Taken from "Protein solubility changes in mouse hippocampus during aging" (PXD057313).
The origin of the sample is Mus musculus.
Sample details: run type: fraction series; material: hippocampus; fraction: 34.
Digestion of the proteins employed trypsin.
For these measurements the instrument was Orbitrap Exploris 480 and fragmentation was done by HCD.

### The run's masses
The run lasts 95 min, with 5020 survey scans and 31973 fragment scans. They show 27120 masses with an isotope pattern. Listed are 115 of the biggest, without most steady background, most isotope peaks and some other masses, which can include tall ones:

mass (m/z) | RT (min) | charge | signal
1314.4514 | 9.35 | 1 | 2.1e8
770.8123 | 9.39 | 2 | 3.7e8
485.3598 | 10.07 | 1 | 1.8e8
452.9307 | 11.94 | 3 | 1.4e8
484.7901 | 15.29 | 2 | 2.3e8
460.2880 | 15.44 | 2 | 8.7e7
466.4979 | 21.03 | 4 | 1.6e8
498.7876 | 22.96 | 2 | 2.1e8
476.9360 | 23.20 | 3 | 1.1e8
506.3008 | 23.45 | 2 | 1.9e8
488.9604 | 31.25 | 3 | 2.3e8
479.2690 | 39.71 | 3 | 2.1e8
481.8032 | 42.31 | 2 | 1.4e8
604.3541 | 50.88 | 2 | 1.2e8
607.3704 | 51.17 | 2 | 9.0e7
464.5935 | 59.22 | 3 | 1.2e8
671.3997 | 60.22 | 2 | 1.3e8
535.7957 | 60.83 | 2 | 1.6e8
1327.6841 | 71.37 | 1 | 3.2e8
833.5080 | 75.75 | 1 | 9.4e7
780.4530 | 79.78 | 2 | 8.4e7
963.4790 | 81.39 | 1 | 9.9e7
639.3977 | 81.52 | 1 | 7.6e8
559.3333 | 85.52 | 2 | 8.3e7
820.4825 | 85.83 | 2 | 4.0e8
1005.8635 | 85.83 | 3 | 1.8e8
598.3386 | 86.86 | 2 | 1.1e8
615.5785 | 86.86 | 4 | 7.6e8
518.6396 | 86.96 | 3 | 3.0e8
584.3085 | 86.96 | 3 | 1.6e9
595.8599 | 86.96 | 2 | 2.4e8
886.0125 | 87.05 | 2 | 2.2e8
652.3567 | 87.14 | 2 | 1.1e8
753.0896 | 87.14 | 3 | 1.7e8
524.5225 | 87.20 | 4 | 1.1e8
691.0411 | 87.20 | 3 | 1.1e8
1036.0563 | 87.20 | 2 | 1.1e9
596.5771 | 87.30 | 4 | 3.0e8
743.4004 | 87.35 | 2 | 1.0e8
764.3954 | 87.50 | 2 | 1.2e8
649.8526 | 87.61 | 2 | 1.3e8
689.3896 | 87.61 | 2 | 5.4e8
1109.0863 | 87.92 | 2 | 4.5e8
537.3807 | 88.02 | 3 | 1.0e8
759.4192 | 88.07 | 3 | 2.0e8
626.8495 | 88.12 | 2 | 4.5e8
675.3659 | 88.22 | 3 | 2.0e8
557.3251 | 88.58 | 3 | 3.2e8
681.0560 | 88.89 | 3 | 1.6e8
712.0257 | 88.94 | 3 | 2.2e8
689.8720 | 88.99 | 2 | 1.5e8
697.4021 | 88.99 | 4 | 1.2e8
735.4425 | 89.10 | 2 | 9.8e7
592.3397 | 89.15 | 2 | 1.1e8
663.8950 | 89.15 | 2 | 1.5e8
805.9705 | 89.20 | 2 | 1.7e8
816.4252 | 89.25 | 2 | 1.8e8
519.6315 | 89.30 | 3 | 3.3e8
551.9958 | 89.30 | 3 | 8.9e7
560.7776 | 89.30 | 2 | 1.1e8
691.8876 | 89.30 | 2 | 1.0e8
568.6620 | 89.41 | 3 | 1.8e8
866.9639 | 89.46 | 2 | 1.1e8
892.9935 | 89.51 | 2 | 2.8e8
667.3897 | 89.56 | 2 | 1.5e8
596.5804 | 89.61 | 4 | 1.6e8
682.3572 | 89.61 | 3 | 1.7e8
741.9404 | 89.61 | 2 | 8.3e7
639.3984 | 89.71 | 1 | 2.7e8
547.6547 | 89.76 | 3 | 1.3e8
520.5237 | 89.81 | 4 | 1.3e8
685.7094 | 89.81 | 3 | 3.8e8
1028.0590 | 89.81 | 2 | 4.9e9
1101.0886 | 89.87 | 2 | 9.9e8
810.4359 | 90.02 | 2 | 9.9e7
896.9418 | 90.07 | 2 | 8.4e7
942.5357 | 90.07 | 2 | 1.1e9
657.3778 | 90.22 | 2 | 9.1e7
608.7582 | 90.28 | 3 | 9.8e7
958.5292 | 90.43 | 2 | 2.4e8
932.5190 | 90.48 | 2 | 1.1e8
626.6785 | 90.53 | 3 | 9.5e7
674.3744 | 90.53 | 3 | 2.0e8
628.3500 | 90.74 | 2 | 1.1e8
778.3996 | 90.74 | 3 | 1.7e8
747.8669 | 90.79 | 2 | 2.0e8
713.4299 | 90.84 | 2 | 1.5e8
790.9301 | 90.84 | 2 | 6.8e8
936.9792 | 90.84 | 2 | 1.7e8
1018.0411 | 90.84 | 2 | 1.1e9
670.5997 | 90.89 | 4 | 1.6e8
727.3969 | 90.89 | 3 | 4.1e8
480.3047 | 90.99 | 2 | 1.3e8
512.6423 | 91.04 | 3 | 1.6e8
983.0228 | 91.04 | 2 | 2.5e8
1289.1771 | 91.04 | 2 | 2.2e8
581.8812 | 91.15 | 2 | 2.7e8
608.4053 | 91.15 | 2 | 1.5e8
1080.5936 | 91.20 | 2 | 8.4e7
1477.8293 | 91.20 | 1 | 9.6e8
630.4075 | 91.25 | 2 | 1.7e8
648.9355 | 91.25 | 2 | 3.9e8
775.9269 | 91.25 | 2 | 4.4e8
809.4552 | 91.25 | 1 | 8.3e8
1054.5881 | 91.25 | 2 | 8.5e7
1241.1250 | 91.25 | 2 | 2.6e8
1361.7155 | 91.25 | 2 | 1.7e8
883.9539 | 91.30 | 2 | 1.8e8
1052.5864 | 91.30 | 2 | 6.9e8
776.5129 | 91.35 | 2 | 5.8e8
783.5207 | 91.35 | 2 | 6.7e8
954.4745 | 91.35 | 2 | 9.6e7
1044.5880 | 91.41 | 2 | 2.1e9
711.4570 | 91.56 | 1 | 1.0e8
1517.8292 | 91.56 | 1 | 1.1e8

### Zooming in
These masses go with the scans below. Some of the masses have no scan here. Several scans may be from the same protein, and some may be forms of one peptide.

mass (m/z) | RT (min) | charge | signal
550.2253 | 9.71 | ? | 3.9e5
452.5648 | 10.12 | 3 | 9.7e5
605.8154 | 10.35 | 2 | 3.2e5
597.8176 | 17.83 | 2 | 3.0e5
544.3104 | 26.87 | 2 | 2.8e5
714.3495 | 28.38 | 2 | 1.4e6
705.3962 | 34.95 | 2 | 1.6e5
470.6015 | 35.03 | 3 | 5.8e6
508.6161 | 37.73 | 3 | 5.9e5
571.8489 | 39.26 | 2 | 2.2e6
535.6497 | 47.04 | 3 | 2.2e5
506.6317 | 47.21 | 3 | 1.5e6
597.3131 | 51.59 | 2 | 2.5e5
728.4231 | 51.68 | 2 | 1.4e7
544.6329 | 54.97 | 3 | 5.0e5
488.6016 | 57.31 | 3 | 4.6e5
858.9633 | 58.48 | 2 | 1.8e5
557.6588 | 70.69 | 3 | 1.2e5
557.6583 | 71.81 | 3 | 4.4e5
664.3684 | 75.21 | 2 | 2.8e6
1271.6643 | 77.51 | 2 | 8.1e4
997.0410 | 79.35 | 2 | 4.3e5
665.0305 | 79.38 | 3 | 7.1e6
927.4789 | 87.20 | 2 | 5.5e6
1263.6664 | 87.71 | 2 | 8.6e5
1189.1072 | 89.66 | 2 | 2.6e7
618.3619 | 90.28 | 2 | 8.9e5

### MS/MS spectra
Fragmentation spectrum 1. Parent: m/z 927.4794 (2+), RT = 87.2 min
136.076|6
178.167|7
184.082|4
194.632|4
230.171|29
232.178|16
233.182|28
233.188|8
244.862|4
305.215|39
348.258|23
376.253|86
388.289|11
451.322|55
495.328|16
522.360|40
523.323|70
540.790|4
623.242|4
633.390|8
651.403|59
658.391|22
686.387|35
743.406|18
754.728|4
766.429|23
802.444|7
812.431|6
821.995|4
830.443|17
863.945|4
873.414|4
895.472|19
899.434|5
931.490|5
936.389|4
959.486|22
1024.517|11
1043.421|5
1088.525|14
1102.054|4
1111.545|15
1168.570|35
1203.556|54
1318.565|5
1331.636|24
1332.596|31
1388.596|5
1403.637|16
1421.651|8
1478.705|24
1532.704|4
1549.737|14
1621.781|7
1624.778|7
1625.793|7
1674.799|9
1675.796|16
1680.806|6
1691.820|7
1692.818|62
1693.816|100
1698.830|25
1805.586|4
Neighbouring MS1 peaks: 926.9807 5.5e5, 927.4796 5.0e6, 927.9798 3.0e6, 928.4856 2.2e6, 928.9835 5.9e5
Best hit: (+304.21)-AFYGSEEDEAK(+304.21)
Posterior probability: 99%
From: AP-3 complex subunit beta-2 (Ap3b2, Q9JME5)
Explained peaks:
b1 376.253
b2 523.323
y3 651.403
y1 451.322
b8 1203.556
y2 522.360
whole tag 305.215
b3 686.387
y8 1168.570
b9 1332.596
y10 1478.705
y9 1331.636
y4 766.429
a1 348.258
b6 959.486
a3 658.391
y5 895.472
b4 743.406
b5 830.443
b10 1403.637
a2 495.328
y7 1111.545
b7 1088.525
y6 1024.517
y3-H2O 633.390
a5 802.444
imm(Y) 136.076
b5-H2O 812.431
a6 931.490

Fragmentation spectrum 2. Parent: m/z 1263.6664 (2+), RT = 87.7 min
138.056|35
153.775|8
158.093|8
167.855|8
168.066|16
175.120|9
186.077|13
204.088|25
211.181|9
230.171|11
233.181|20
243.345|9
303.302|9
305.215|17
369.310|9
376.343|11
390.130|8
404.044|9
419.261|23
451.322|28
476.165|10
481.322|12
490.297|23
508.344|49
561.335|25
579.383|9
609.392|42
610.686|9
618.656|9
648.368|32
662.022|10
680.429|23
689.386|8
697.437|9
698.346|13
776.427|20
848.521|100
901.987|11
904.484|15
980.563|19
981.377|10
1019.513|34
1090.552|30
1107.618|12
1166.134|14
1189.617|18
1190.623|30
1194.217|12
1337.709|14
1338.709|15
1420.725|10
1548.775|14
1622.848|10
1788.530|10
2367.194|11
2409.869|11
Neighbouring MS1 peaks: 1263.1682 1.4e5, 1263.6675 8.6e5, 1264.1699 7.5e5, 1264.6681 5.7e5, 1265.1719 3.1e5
Best hit: (+304.21)-NAASQQDAVTEGAMPAATGK(+304.21)
Posterior probability: 99%
From: Myb-binding protein 1A (Mybbp1a, Q7TPV4)
Explained peaks:
y6 848.521
y2 508.344
y3 609.392
b7 1019.513
b4 648.368
b8 1090.552
y1 451.322
b3 561.335
y4 680.429
b1 419.261
b2 490.297
b5 776.427
b9 1189.617
whole tag 305.215
y11 M+1 1338.709
b6 904.484
y11 1337.709
y9 1107.618
y14 1622.848

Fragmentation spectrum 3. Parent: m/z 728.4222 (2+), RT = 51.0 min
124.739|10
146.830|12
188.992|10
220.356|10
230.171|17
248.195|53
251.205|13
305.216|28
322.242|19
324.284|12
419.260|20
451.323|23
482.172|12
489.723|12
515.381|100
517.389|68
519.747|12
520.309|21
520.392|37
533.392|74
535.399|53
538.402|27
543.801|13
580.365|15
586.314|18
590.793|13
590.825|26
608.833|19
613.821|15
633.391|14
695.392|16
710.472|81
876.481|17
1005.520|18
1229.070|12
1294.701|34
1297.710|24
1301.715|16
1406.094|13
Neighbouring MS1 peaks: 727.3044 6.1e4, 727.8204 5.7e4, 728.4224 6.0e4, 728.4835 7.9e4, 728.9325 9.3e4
Best hit: (+304.21)-NTLQDEK(+304.21)
Posterior probability: 90%
From: Myosin-11 (Myh11, O08638)
Explained peaks:
whole tag 305.216
y1 451.323
b2 520.309
b1 419.260
b6 1005.520
b5 876.481
y3 695.392
y2 580.365
b3 633.391

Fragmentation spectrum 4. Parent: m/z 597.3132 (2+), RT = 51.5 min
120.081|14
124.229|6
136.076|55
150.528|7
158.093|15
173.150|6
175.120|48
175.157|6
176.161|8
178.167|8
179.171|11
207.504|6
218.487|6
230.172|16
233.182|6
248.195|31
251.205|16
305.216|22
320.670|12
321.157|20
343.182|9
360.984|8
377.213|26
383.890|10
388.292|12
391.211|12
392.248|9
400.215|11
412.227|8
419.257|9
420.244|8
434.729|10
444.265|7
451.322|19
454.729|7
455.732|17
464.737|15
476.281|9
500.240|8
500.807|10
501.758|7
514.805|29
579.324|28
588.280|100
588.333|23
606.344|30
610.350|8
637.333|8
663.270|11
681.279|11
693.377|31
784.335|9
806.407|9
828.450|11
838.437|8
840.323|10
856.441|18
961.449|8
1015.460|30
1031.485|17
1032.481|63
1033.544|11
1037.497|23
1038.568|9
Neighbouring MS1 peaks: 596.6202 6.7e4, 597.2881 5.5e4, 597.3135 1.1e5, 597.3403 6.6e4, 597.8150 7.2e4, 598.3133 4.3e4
Best hit: (+304.21)-SVDSYYR
Posterior probability: 90%
From: MKIAA0327 splice variant 1 (Pcdhga2, Q8CHE5)
Explained peaks:
y4 588.280
imm(Y) 136.076
y1 175.120
b4 693.377
b3 606.344
b3-H2O 588.333
whole tag 305.216
y2-NH3 321.157
b5 856.441
y1-NH3 158.093
a5 828.450
b1 392.248
b5-H2O 838.437

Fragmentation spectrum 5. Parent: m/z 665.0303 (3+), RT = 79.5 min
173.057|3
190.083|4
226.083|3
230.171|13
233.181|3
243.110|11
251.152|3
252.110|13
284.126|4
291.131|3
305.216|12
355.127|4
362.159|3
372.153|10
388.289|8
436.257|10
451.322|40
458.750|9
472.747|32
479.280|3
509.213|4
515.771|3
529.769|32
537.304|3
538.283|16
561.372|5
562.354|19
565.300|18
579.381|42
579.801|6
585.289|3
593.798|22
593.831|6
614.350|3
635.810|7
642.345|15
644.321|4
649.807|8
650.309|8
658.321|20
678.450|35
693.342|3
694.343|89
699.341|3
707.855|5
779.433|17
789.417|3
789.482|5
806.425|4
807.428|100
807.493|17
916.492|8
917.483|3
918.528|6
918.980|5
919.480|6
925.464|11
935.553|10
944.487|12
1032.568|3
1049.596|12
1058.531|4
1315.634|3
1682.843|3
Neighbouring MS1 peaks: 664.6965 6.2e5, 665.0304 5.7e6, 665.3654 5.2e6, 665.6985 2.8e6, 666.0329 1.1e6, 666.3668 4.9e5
Best hit: (+304.21)-MEELHNQEVQK(+304.21)
Posterior probability: 99%
From: Non-POU domain-containing octamer-binding protein (Nono, Q99K48)
Explained peaks:
b4 807.428
b3 694.343
y2 579.381
y1 451.322
y3 678.450
b6^2 529.769
b5^2 472.747
b7^2 593.798
b8^2 658.321
y2-NH3 562.354
b2 565.300
a4 779.433
y4 807.493
int(HN) 252.110
whole tag 305.216
y6 1049.596
b5 944.487
int(NQ) 243.110
y5 935.553
int(NQE) 372.153
b1 436.257
a5 916.492
b8-NH3^2 M+1 650.309
b8-NH3^2 649.807
y5-NH3 918.528
y7^2 593.831
y2-H2O 561.372
y4-H2O 789.482
b9^2 707.855
b6 1058.531
int(HNQE) 509.213
b7-NH3^2 585.289
int(LH) 251.152
a2 537.304
y6-NH3 1032.568
b8 1315.634
b9-NH3^2 699.341
b4-H2O 789.417

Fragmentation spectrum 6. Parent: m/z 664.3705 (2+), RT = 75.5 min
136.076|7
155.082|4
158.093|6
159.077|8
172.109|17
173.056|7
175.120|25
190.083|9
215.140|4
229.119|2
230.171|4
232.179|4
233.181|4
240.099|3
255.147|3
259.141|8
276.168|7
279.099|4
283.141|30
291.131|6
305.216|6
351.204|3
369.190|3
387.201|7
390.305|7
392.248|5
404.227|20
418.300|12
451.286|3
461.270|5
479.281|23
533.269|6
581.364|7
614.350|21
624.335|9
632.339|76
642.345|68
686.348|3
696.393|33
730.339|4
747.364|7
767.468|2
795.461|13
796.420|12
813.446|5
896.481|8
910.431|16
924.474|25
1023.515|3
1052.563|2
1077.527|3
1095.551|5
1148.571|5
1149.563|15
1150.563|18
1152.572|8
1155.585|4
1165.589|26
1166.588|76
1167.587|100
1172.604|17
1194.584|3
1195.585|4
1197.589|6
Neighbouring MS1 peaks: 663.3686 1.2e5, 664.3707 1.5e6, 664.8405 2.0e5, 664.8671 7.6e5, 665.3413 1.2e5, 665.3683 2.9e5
Best hit: (+304.21)-IYDVEQTR
Posterior probability: 90%
From: Ras GTPase-activating-like protein IQGAP2 (Iqgap2, Q3UQ44)
Explained peaks:
y5 632.339
b3 696.393
y1 175.120
y3 404.227
y7 910.431
b4 795.461
b1 418.300
y2-NH3 259.141
a1 390.305
imm(Y) 136.076
y2 276.168
y6 747.364
y3-NH3 387.201
b2 581.364
y1-NH3 158.093
y4 533.269
whole tag 305.216
y6-NH3 730.339
b6 1052.563
a4 767.468

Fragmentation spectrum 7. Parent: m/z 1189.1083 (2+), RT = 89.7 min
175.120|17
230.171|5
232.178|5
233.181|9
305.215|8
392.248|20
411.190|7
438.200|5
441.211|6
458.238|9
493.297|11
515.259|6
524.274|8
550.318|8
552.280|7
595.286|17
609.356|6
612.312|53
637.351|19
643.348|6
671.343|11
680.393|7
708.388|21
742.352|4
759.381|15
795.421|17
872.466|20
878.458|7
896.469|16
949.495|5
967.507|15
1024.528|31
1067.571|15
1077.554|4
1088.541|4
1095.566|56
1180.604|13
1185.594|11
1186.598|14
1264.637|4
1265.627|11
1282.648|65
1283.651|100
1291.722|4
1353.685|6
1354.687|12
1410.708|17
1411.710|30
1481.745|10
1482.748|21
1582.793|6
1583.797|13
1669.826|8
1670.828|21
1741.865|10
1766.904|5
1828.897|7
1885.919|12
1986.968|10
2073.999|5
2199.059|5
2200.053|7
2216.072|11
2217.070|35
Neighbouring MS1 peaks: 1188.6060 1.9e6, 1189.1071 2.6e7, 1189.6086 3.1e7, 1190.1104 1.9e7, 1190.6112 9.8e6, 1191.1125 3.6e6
Best hit: (+304.21)-STGSASTAGAPPSELFPGPGER
Posterior probability: 99%
From: SRC kinase signaling inhibitor 1 (Srcin1, Q9QWI6)
Explained peaks:
y12 M+1 1283.651
y12 1282.648
b10 1095.566
y6 612.312
b9 1024.528
b5 708.388
y8 872.466
b1 392.248
b4 637.351
b6 795.421
y6-NH3 595.286
y1 175.120
y14 1410.708
b7 896.469
y7 759.381
b8 967.507
a10 1067.571
y11 M+1 1186.598
precursor-NH3^2 1180.604
y12-NH3 1265.627
y11 1185.594
int(PPSELF) 671.343
b2 493.297
y15 1481.745
y4 458.238
b3 550.318
whole tag 305.215
int(PPSEL) 524.274
y17 1669.826
b7-H2O 878.458
a5 680.393
int(PPSE) 411.190
y4-NH3 441.211
y13 1353.685
a4 609.356
y16 1582.793
y5 515.259
b8-H2O 949.495
int(PGPGE) 438.200
b10-H2O 1077.554
y7-NH3 742.352
y10 1088.541
y12-H2O 1264.637

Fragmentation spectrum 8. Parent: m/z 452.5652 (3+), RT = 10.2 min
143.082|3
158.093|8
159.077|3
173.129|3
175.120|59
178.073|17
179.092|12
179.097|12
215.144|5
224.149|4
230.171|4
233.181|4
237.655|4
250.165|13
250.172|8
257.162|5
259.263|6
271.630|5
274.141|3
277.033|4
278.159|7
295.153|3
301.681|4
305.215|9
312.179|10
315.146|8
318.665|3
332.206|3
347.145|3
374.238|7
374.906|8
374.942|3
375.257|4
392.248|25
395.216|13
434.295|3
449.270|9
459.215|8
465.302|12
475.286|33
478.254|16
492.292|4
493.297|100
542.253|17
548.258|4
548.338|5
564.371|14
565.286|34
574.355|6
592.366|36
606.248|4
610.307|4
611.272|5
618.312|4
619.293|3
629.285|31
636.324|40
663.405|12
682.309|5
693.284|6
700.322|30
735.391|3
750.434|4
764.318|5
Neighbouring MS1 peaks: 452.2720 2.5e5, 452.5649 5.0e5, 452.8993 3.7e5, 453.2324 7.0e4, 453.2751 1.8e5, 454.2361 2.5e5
Best hit: (+304.21)-STVASM(+15.99)M(+15.99)HR
Posterior probability: 99%
From: Calcium/calmodulin-dependent protein kinase type II subunit beta (Camk2b, P28652) (or a close relative)
Explained peaks:
b2 493.297
y1 175.120
b3 592.366
b2-H2O 475.286
y5-CH4SO 629.285
y6-CH4SO 700.322
b1 392.248
y4-CH4SO 542.253
a3 564.371
y3-CH4SO 395.216
a2 465.302
b4 663.405
y2 312.179
whole tag 305.215
y5-CH4SO^2 315.146
y3 459.215
y1-NH3 158.093
b3-H2O 574.355
y5 693.284
y6 764.318
y4 606.248
b5 750.434
y5^2 347.145
int(AS) 159.077
y2-NH3 295.153

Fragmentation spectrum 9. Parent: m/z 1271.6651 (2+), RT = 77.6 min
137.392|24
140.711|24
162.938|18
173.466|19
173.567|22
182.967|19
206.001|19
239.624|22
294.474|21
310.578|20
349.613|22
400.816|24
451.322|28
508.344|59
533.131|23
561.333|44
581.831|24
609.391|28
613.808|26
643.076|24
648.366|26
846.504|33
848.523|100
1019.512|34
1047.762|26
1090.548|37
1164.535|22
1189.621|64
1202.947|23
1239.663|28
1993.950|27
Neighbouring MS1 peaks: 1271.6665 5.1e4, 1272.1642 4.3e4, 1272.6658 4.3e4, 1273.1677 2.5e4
Relative to scan 2, the neutral mass is about 16.00 Da heavier. Recurring here: that scan's b4, b7, b8, b9, y1, y2, y3 and y6.
Best hit: (+304.21)-NAASQQDAVTEGAM(+15.99)PAATGK(+304.21)
Posterior probability: 90%
From: Myb-binding protein 1A (Mybbp1a, Q7TPV4)
Explained peaks:
y6 848.523
b9 1189.621
y2 508.344
b3 561.333
b8 1090.548
b7 1019.512
y1 451.322
precursor-CH4SO^2 1239.663
y3 609.391
b4 648.366

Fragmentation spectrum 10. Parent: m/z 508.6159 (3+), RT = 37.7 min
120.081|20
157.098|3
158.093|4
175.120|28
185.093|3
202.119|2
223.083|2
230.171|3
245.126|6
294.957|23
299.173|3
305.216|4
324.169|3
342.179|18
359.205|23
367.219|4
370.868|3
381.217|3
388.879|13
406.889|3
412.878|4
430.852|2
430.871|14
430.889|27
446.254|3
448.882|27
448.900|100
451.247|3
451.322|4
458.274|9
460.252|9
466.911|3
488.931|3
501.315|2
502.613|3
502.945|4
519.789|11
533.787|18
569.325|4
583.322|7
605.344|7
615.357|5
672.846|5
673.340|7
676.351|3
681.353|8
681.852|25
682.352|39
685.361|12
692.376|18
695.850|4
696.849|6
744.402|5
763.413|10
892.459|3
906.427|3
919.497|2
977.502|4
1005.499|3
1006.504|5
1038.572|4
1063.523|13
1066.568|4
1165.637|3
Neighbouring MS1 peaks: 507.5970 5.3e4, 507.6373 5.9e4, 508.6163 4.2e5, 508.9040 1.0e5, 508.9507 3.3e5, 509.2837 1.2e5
Best hit: (+304.21)-RGNEASFVPSR
Posterior probability: 99%
From: Myosin-11 (Myh11, O08638)
Explained peaks:
y1 175.120
y3 359.205
imm(F) 120.081
y3-NH3 342.179
y6 692.376
b7^2 533.787
y10 1063.523
y7 763.413
y4 458.274
b6^2 460.252
y5 605.344
b8^2 583.322
y2-NH3 245.126
b3-NH3 615.357
y9 1006.504
b4-NH3 744.402
y1-NH3 158.093
precursor-NH3^3 502.945
b7 1066.568
a7 1038.572
whole tag 305.216
b4^2 381.217
b6-H2O^2 451.247
y8 892.459
precursor-H2O^3 502.613
b8 1165.637
b6 919.497
b2-NH3 501.315

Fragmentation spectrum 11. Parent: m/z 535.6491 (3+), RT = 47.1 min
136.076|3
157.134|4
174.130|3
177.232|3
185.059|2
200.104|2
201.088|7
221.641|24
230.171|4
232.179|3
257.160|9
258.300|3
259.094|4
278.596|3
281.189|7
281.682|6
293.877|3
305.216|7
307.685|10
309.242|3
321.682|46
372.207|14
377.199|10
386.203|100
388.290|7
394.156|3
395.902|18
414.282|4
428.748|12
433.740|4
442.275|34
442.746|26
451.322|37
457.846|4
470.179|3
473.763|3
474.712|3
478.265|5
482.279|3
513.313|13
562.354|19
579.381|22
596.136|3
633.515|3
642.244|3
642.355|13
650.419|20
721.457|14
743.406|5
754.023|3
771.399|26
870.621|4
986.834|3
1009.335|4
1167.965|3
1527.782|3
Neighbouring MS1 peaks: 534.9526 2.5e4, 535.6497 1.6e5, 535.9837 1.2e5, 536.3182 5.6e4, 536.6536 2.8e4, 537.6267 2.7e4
Best hit: (+304.21)-HAEELAAQK(+304.21)
Posterior probability: 99%
From: Cyclin-T1 (Ccnt1, Q9QWV9)
Explained peaks:
b4^2 386.203
b3^2 321.682
y1 451.322
b1 442.275
b5^2 442.746
b4 771.399
b1^2 221.641
y2 579.381
y3 650.419
y2-NH3 562.354
y4 721.457
b2 513.313
b3 642.355
b4-H2O^2 377.199
b2^2 257.160
whole tag 305.216
int(AE) 201.088
y2-NH3^2 281.682
b6^2 478.265
a4 743.406
b5-H2O^2 433.740
int(EE) 259.094
a1 414.282
int(AQ) 200.104

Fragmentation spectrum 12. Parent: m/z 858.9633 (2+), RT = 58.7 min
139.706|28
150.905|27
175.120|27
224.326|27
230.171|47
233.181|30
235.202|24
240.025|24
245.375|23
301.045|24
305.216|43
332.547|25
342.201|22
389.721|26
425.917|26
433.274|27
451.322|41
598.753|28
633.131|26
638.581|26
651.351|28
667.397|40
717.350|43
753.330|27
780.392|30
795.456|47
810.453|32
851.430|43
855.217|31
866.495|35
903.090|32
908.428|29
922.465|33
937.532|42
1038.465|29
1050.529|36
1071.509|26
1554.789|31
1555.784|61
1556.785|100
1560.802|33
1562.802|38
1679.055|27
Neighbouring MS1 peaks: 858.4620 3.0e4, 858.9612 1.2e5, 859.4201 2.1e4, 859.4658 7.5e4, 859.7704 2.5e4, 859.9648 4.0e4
Best hit: (+304.21)-GGMTEAAQTDK(+304.21)
Posterior probability: 99%
From: BAG family molecular chaperone regulator 3 (Bag3, Q9JLV1)
Explained peaks:
y4 795.456
whole tag 305.216
b6 851.430
y6 937.532
y1 451.322
y3 667.397
b8 1050.529
y5 866.495
b7 922.465
b5 780.392
b4 651.351

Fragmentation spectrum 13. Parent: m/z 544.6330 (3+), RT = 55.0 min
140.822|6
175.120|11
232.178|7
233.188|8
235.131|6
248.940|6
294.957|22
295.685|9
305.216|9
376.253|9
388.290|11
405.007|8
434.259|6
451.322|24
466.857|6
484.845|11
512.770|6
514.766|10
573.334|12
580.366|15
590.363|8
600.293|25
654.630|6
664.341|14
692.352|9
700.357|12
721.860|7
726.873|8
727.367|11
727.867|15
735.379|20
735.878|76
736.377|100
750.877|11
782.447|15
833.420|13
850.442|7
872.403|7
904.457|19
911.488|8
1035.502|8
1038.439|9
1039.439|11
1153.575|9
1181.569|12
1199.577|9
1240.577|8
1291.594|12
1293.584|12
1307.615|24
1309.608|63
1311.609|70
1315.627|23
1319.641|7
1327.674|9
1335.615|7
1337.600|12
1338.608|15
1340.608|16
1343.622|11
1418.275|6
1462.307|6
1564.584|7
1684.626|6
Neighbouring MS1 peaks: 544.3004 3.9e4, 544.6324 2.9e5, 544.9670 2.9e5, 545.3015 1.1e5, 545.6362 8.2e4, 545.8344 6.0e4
Best hit: (+304.21)-ERMEAMEK(+304.21)
Posterior probability: 99%
From: SRC kinase signaling inhibitor 1 (Srcin1, Q9QWI6)
Explained peaks:
y1 451.322
b5-NH3 904.457
y4 782.447
y2 580.366
b4-NH3 833.420
b7 1181.569
b2-NH3 573.334
a7 1153.575
whole tag 305.216
b2^2 295.685
b6-NH3 1035.502
y5 911.488
b2 590.363
b4 850.442
b1 434.259

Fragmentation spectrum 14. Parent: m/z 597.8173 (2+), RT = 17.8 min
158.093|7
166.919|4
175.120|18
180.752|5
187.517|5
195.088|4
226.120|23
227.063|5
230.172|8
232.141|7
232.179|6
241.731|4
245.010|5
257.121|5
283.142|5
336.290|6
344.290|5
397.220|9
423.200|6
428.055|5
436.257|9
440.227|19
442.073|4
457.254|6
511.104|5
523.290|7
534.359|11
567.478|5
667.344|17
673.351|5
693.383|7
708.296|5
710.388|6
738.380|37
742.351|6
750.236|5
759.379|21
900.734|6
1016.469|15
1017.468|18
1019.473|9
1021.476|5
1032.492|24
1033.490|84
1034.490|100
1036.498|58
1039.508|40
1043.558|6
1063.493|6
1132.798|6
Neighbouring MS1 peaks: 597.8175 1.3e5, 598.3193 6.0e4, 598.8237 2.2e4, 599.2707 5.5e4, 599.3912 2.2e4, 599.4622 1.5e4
Best hit: (+304.21)-MSSGAPQGR
Posterior probability: 99%
From: Nuclear mitotic apparatus protein 1 (Numa1, E9Q7G0)
Explained peaks:
b5 738.380
int(GAP) 226.120
y8 759.379
y4-NH3 440.227
y1 175.120
b4 667.344
b1 436.257
y2 232.141
y1-NH3 158.093
b2 523.290
a5 710.388
y4 457.254
y8-NH3 742.351
int(PQG) 283.142

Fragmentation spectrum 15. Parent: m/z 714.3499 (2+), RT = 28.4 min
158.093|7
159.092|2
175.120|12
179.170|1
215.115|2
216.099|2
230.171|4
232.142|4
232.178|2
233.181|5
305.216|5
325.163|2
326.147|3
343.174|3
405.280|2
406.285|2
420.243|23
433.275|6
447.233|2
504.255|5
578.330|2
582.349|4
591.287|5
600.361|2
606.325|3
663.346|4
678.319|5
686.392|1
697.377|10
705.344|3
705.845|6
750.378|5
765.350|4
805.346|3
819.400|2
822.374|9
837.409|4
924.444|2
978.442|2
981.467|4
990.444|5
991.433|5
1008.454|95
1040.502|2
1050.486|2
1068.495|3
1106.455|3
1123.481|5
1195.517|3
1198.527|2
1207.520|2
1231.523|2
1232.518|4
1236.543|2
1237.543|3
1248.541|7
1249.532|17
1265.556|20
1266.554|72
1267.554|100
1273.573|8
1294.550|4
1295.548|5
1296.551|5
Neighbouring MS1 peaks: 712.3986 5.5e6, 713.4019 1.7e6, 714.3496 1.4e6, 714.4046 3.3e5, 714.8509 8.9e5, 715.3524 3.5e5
Best hit: (+304.21)-DWGSSSGSQGR
Posterior probability: 99%
From: Disks large homolog 4 (Dlg4, Q62108)
Explained peaks:
y10 1008.454
b1 420.243
y1 175.120
y9 822.374
y1-NH3 158.093
y5 504.255
y10-NH3 991.433
y6 591.287
whole tag 305.216
y10-H2O 990.444
y7 678.319
b4 750.378
b3 663.346
b5 837.409
y8 765.350
y2 232.142
b7 981.467
b8 1068.495
b2 606.325
precursor-H2O^2 705.344
y9-NH3 805.346
b10-NH3 M+1 1237.543
y3-NH3 343.174
b6 924.444
b10-NH3 1236.543
imm(W) 159.092
b8-H2O 1050.486
int(SQ) 216.099
y2-NH3 215.115
y4 447.233
a2 578.330
a8 1040.502
b5-H2O 819.400

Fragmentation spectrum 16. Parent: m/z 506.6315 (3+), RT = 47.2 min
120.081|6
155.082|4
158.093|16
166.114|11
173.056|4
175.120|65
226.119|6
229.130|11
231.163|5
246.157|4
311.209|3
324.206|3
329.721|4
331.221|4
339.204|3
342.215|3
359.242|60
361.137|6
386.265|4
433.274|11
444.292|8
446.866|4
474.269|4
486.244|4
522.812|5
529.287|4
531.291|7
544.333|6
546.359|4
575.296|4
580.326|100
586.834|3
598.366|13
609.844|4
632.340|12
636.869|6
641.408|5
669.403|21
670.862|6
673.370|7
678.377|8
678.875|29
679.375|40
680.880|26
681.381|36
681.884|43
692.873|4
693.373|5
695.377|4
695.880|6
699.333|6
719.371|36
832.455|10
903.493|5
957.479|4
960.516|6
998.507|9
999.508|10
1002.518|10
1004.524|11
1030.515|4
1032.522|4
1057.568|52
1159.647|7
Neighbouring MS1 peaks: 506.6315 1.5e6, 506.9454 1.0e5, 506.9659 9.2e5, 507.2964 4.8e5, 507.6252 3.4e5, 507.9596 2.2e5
Best hit: (+304.21)-RPGAISTGDIAR
Posterior probability: 99%
From: Large ribosomal subunit protein uL3m (Mrpl3, Q99N95)
Explained peaks:
b9^2 580.326
y1 175.120
y3 359.242
y11 1057.568
y7 719.371
b4-NH3 669.403
y1-NH3 158.093
b3-NH3 598.366
y6 632.340
y2-NH3 229.130
y8 832.455
y5 531.291
b9 1159.647
b10^2 636.869
y10 960.516
int(PGA) 226.119
int(STGD) 361.137
b8^2 522.812
y9 903.493
b1^2 231.163
y11^2 529.287
y2 246.157
y4 474.269
int(GD) 173.056
int(PG) 155.082
int(PGAI) 339.204
y3-NH3 342.215

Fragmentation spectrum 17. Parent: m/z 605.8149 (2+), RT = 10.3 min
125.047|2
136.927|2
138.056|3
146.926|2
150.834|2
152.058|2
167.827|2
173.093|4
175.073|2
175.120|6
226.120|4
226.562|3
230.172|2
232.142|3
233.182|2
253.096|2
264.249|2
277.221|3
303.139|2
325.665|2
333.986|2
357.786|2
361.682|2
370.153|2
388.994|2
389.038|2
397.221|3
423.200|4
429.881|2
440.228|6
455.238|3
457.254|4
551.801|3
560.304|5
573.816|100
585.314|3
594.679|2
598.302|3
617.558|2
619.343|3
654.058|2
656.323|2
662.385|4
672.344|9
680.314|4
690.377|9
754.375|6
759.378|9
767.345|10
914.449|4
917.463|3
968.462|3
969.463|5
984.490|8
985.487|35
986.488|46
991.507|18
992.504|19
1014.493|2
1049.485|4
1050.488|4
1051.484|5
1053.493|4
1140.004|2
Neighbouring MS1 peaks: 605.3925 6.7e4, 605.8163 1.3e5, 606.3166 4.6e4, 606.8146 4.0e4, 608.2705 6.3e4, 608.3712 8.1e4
Compared with scan 14, this peptide measures about 16.00 Da heavier. Shared peaks include scan 14's y1, y2, y4 and y8. Moved by the same mass: that scan's b5 to 754.375.
Best hit: (+304.21)-M(+15.99)SSGAPQGR
Posterior probability: 90%
From: Nuclear mitotic apparatus protein 1 (Numa1, E9Q7G0)
Explained peaks:
precursor-CH4SO^2 573.816
b5-CH4SO 690.377
y7 672.344
y8 759.378
y1 175.120
b5 754.375
y4-NH3 440.228
y4 457.254
y6 585.314
b4-CH4SO 619.343
y2 232.142

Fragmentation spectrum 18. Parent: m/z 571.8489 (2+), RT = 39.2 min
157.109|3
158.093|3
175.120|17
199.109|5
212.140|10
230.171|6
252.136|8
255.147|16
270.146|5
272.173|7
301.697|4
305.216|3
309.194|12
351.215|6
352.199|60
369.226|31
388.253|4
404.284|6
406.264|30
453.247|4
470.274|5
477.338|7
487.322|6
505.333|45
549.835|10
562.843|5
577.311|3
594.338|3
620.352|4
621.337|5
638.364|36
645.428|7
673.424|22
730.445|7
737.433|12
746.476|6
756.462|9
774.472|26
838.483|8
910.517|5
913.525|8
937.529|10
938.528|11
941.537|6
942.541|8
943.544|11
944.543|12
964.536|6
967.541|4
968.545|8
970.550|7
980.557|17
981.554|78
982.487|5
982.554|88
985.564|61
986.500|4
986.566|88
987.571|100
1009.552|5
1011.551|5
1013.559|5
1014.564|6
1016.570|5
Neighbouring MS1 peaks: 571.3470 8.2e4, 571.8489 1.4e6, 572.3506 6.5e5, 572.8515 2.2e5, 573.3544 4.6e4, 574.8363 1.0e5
Best hit: (+304.21)-TVPATPPR
Posterior probability: 99%
From: SH3-containing GRB2-like protein 3-interacting protein 1 (Sgip1, Q8VD37)
Explained peaks:
y3-NH3 352.199
b2 505.333
y6 638.364
y3 369.226
b1 406.264
b5 774.472
b4 673.424
y1 175.120
y2-NH3 255.147
y7 737.433
b5-H2O 756.462
int(PAT-H2O) 252.136
a2 477.338
y2 272.173
a4 645.428
a5 746.476
y3-H2O 351.215
b2-H2O 487.322
y4 470.274
int(PAT) 270.146
y6-NH3 621.337
precursor-H2O^2 562.843
y6-H2O 620.352
y4-NH3 453.247
whole tag 305.216
y1-NH3 158.093
y1-H2O 157.109

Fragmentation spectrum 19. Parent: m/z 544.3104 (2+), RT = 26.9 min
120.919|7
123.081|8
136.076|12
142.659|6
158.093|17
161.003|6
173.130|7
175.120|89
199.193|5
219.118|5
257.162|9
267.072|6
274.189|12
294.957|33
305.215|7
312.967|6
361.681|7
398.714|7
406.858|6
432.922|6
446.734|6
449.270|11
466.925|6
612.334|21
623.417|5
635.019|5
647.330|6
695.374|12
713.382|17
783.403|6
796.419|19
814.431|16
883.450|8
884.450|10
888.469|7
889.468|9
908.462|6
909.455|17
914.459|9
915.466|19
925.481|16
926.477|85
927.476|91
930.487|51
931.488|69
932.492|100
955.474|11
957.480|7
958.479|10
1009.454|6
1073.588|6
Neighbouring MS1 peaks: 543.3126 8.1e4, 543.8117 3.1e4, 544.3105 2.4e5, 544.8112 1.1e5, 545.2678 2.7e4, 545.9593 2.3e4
Best hit: (+304.21)-GSYTTVR
Posterior probability: 95%
From: BTB/POZ domain-containing protein KCTD8 (Kctd8, Q50H33)
Explained peaks:
y1 175.120
b3 612.334
b5-H2O 796.419
b4 713.382
y1-NH3 158.093
b5 814.431
imm(Y) 136.076
y2 274.189
b4-H2O 695.374
b2 449.270
y2-NH3 257.162
whole tag 305.215

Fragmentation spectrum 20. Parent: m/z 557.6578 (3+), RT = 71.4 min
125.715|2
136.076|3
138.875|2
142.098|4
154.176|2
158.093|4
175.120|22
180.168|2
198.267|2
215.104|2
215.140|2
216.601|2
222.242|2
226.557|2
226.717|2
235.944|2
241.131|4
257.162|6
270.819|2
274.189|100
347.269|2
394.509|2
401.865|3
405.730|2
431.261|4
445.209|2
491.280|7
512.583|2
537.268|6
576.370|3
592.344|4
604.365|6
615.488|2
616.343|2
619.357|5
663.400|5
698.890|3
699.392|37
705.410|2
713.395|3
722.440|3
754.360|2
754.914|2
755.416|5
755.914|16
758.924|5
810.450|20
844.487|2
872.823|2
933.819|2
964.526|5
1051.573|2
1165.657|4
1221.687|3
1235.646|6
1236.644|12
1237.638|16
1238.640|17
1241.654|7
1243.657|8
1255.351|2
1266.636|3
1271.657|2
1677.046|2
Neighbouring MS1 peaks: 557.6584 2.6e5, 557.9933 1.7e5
Best hit: (+304.21)-EGITRPPQVDVR
Posterior probability: 99%
From: SR-related and CTD-associated factor 8 (Scaf8, Q6DID3)
Explained peaks:
y2 274.189
b10^2 699.392
y1 175.120
y7 810.450
b2 491.280
int(PPQVD) 537.268
y2-NH3 257.162
b3 604.365
y11^2 619.357
b5^2 431.261
y1-NH3 158.093
b8^2 592.344
y6 713.395
a3 576.370
y5 616.343
b4 705.410
int(VD) 215.104
y7^2 405.730
b5-NH3 844.487
int(IT) 215.140

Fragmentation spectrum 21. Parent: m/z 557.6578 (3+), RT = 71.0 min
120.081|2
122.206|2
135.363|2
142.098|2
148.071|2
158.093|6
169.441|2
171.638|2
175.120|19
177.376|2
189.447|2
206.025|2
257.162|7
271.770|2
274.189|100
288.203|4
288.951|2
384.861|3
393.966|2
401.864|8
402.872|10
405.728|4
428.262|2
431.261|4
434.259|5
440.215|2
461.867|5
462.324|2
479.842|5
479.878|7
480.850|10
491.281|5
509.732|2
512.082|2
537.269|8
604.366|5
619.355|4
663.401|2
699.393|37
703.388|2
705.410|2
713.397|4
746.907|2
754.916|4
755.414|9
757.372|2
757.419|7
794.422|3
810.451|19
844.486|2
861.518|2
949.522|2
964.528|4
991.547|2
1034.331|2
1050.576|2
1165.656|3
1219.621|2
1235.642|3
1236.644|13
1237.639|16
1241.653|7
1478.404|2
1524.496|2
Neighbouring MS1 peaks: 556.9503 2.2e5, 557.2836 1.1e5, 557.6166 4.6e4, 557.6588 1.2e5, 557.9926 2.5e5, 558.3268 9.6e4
Same precursor as scan 20 and at about the same time. Recurring here: that scan's b5^2, b10^2, y1, y2, y6, y7, y7^2 and y11^2.
Best hit: (+304.21)-EGITRPPQVDVR
Posterior probability: 99%
From: SR-related and CTD-associated factor 8 (Scaf8, Q6DID3)
Explained peaks:
y2 274.189
b10^2 699.393
y7 810.451
y1 175.120
int(PPQVD) 537.269
y2-NH3 257.162
y1-NH3 158.093
b2 491.281
b1 434.259
b3 604.366
y7^2 405.728
y6 713.397
b5^2 431.261
y11^2 619.355
b5 861.518
y9-NH3 1050.576
y8-NH3 949.522
b5-NH3 844.486
b4 705.410
int(GITR) 428.262
int(PQVD) 440.215

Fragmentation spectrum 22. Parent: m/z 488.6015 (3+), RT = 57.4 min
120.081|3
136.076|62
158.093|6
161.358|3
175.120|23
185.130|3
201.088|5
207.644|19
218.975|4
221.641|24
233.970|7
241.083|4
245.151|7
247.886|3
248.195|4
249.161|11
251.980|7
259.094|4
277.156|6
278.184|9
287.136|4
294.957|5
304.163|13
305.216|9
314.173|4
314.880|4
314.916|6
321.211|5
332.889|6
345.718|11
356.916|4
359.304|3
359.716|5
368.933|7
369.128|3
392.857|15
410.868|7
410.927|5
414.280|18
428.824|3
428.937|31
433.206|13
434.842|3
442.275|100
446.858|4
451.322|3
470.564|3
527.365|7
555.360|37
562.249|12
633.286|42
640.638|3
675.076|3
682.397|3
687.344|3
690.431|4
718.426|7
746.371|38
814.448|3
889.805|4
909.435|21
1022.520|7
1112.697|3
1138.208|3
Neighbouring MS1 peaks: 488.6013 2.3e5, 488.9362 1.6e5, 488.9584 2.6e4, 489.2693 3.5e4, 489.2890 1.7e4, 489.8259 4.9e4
Best hit: (+304.21)-HLYLAEEER
Posterior probability: 99%
From: Thyroid transcription factor 1-associated protein 26 (Ccdc59, Q8R2N0)
Explained peaks:
b1 442.275
imm(Y) 136.076
y5 633.286
y6 746.371
b2 555.360
b1^2 221.641
y1 175.120
y7 909.435
a1 414.280
y2 304.163
y3 433.206
y4 562.249
int(LY-CO) 249.161
b2^2 278.184
whole tag 305.216
y8 1022.520
b3 718.426
a2 527.365
int(LY) 277.156
y1-NH3 158.093
int(AE) 201.088
b3^2 359.716
a3 690.431
int(EE-H2O) 241.083
int(EE) 259.094
int(LAE) 314.173
y2-NH3 287.136
int(LA) 185.130

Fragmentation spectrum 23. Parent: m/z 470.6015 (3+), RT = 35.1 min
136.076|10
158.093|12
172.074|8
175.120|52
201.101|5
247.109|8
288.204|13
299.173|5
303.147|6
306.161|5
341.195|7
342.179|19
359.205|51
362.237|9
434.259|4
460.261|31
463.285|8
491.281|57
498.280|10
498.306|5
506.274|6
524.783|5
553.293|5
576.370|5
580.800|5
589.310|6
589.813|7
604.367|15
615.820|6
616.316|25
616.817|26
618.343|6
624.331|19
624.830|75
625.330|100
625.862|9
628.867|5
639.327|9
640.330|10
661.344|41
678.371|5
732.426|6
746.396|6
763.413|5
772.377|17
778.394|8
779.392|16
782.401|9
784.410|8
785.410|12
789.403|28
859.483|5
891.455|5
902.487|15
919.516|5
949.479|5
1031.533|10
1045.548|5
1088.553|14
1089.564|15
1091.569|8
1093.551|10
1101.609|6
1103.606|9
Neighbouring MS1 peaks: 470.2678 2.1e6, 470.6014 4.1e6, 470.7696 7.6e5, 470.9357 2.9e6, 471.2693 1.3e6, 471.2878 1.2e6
Best hit: (+304.21)-GELQYRPSR
Posterior probability: 99%
From: TBC1 domain family member 10B (Tbc1d10b, Q8BHL3)
Explained peaks:
b2 491.281
y1 175.120
y3 359.205
y5-NH3 661.344
y7^2 460.261
y6-NH3 789.403
y3-NH3 342.179
y7-NH3 902.487
b3 604.367
y1-NH3 158.093
imm(Y) 136.076
y8-NH3 1031.533
y4-NH3 498.280
b1 362.237
a2 463.285
y3-H2O 341.195
b4 732.426
b8^2 618.343
y8^2 524.783
y5 678.371
y7 919.516
a3 576.370

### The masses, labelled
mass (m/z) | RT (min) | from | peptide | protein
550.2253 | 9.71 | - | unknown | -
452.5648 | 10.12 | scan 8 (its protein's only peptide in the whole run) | (+304.21)-STVASM(+15.99)M(+15.99)HR | Camk2b (or a close relative) (rests on one peptide)
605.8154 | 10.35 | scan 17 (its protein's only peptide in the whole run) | (+304.21)-M(+15.99)SSGAPQGR | Numa1 (rests on one peptide)
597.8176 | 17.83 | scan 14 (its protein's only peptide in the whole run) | (+304.21)-MSSGAPQGR | Numa1 (rests on one peptide)
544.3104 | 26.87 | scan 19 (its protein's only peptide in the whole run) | (+304.21)-GSYTTVR | Kctd8 (rests on one peptide)
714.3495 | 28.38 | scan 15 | (+304.21)-DWGSSSGSQGR | Dlg4
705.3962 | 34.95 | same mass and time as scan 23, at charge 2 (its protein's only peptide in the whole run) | (+304.21)-GELQYRPSR | Tbc1d10b (rests on one peptide)
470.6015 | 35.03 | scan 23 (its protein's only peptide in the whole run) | (+304.21)-GELQYRPSR | Tbc1d10b (rests on one peptide)
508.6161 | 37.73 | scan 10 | (+304.21)-RGNEASFVPSR | Myh11
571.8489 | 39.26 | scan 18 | (+304.21)-TVPATPPR | Sgip1
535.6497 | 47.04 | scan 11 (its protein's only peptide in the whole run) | (+304.21)-HAEELAAQK(+304.21) | Ccnt1 (rests on one peptide)
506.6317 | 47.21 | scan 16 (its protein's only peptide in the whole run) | (+304.21)-RPGAISTGDIAR | Mrpl3 (rests on one peptide)
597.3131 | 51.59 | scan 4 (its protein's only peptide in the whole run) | (+304.21)-SVDSYYR | Pcdhga2 (rests on one peptide)
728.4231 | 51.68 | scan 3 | (+304.21)-NTLQDEK(+304.21) | Myh11
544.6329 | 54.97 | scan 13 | (+304.21)-ERMEAMEK(+304.21) | Srcin1
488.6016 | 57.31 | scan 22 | (+304.21)-HLYLAEEER | Ccdc59
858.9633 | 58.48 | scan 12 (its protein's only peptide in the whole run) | (+304.21)-GGMTEAAQTDK(+304.21) | Bag3 (rests on one peptide)
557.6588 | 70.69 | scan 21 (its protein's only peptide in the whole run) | (+304.21)-EGITRPPQVDVR | Scaf8 (rests on one peptide)
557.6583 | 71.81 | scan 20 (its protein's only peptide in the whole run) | (+304.21)-EGITRPPQVDVR | Scaf8 (rests on one peptide)
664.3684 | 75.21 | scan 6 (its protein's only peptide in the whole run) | (+304.21)-IYDVEQTR | Iqgap2 (rests on one peptide)
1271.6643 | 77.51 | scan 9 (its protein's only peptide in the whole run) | (+304.21)-NAASQQDAVTEGAM(+15.99)PAATGK(+304.21) | Mybbp1a (rests on one peptide)
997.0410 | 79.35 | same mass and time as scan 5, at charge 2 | (+304.21)-MEELHNQEVQK(+304.21) | Nono
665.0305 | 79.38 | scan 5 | (+304.21)-MEELHNQEVQK(+304.21) | Nono
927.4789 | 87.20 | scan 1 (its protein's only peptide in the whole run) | (+304.21)-AFYGSEEDEAK(+304.21) | Ap3b2 (rests on one peptide)
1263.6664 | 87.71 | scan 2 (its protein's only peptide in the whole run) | (+304.21)-NAASQQDAVTEGAMPAATGK(+304.21) | Mybbp1a (rests on one peptide)
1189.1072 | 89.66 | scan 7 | (+304.21)-STGSASTAGAPPSELFPGPGER | Srcin1
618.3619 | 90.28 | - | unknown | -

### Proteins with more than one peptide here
- Scans 3 and 10: 2 peptides of Myosin-11 (Myh11, O08638). These scans cover residues 1725-1731 and 1930-1940 of its 1972 residues.
- Scans 7 and 13: 2 peptides of SRC kinase signaling inhibitor 1 (Srcin1, Q9QWI6). These scans cover residues 595-616 and 634-641 of its 1250 residues.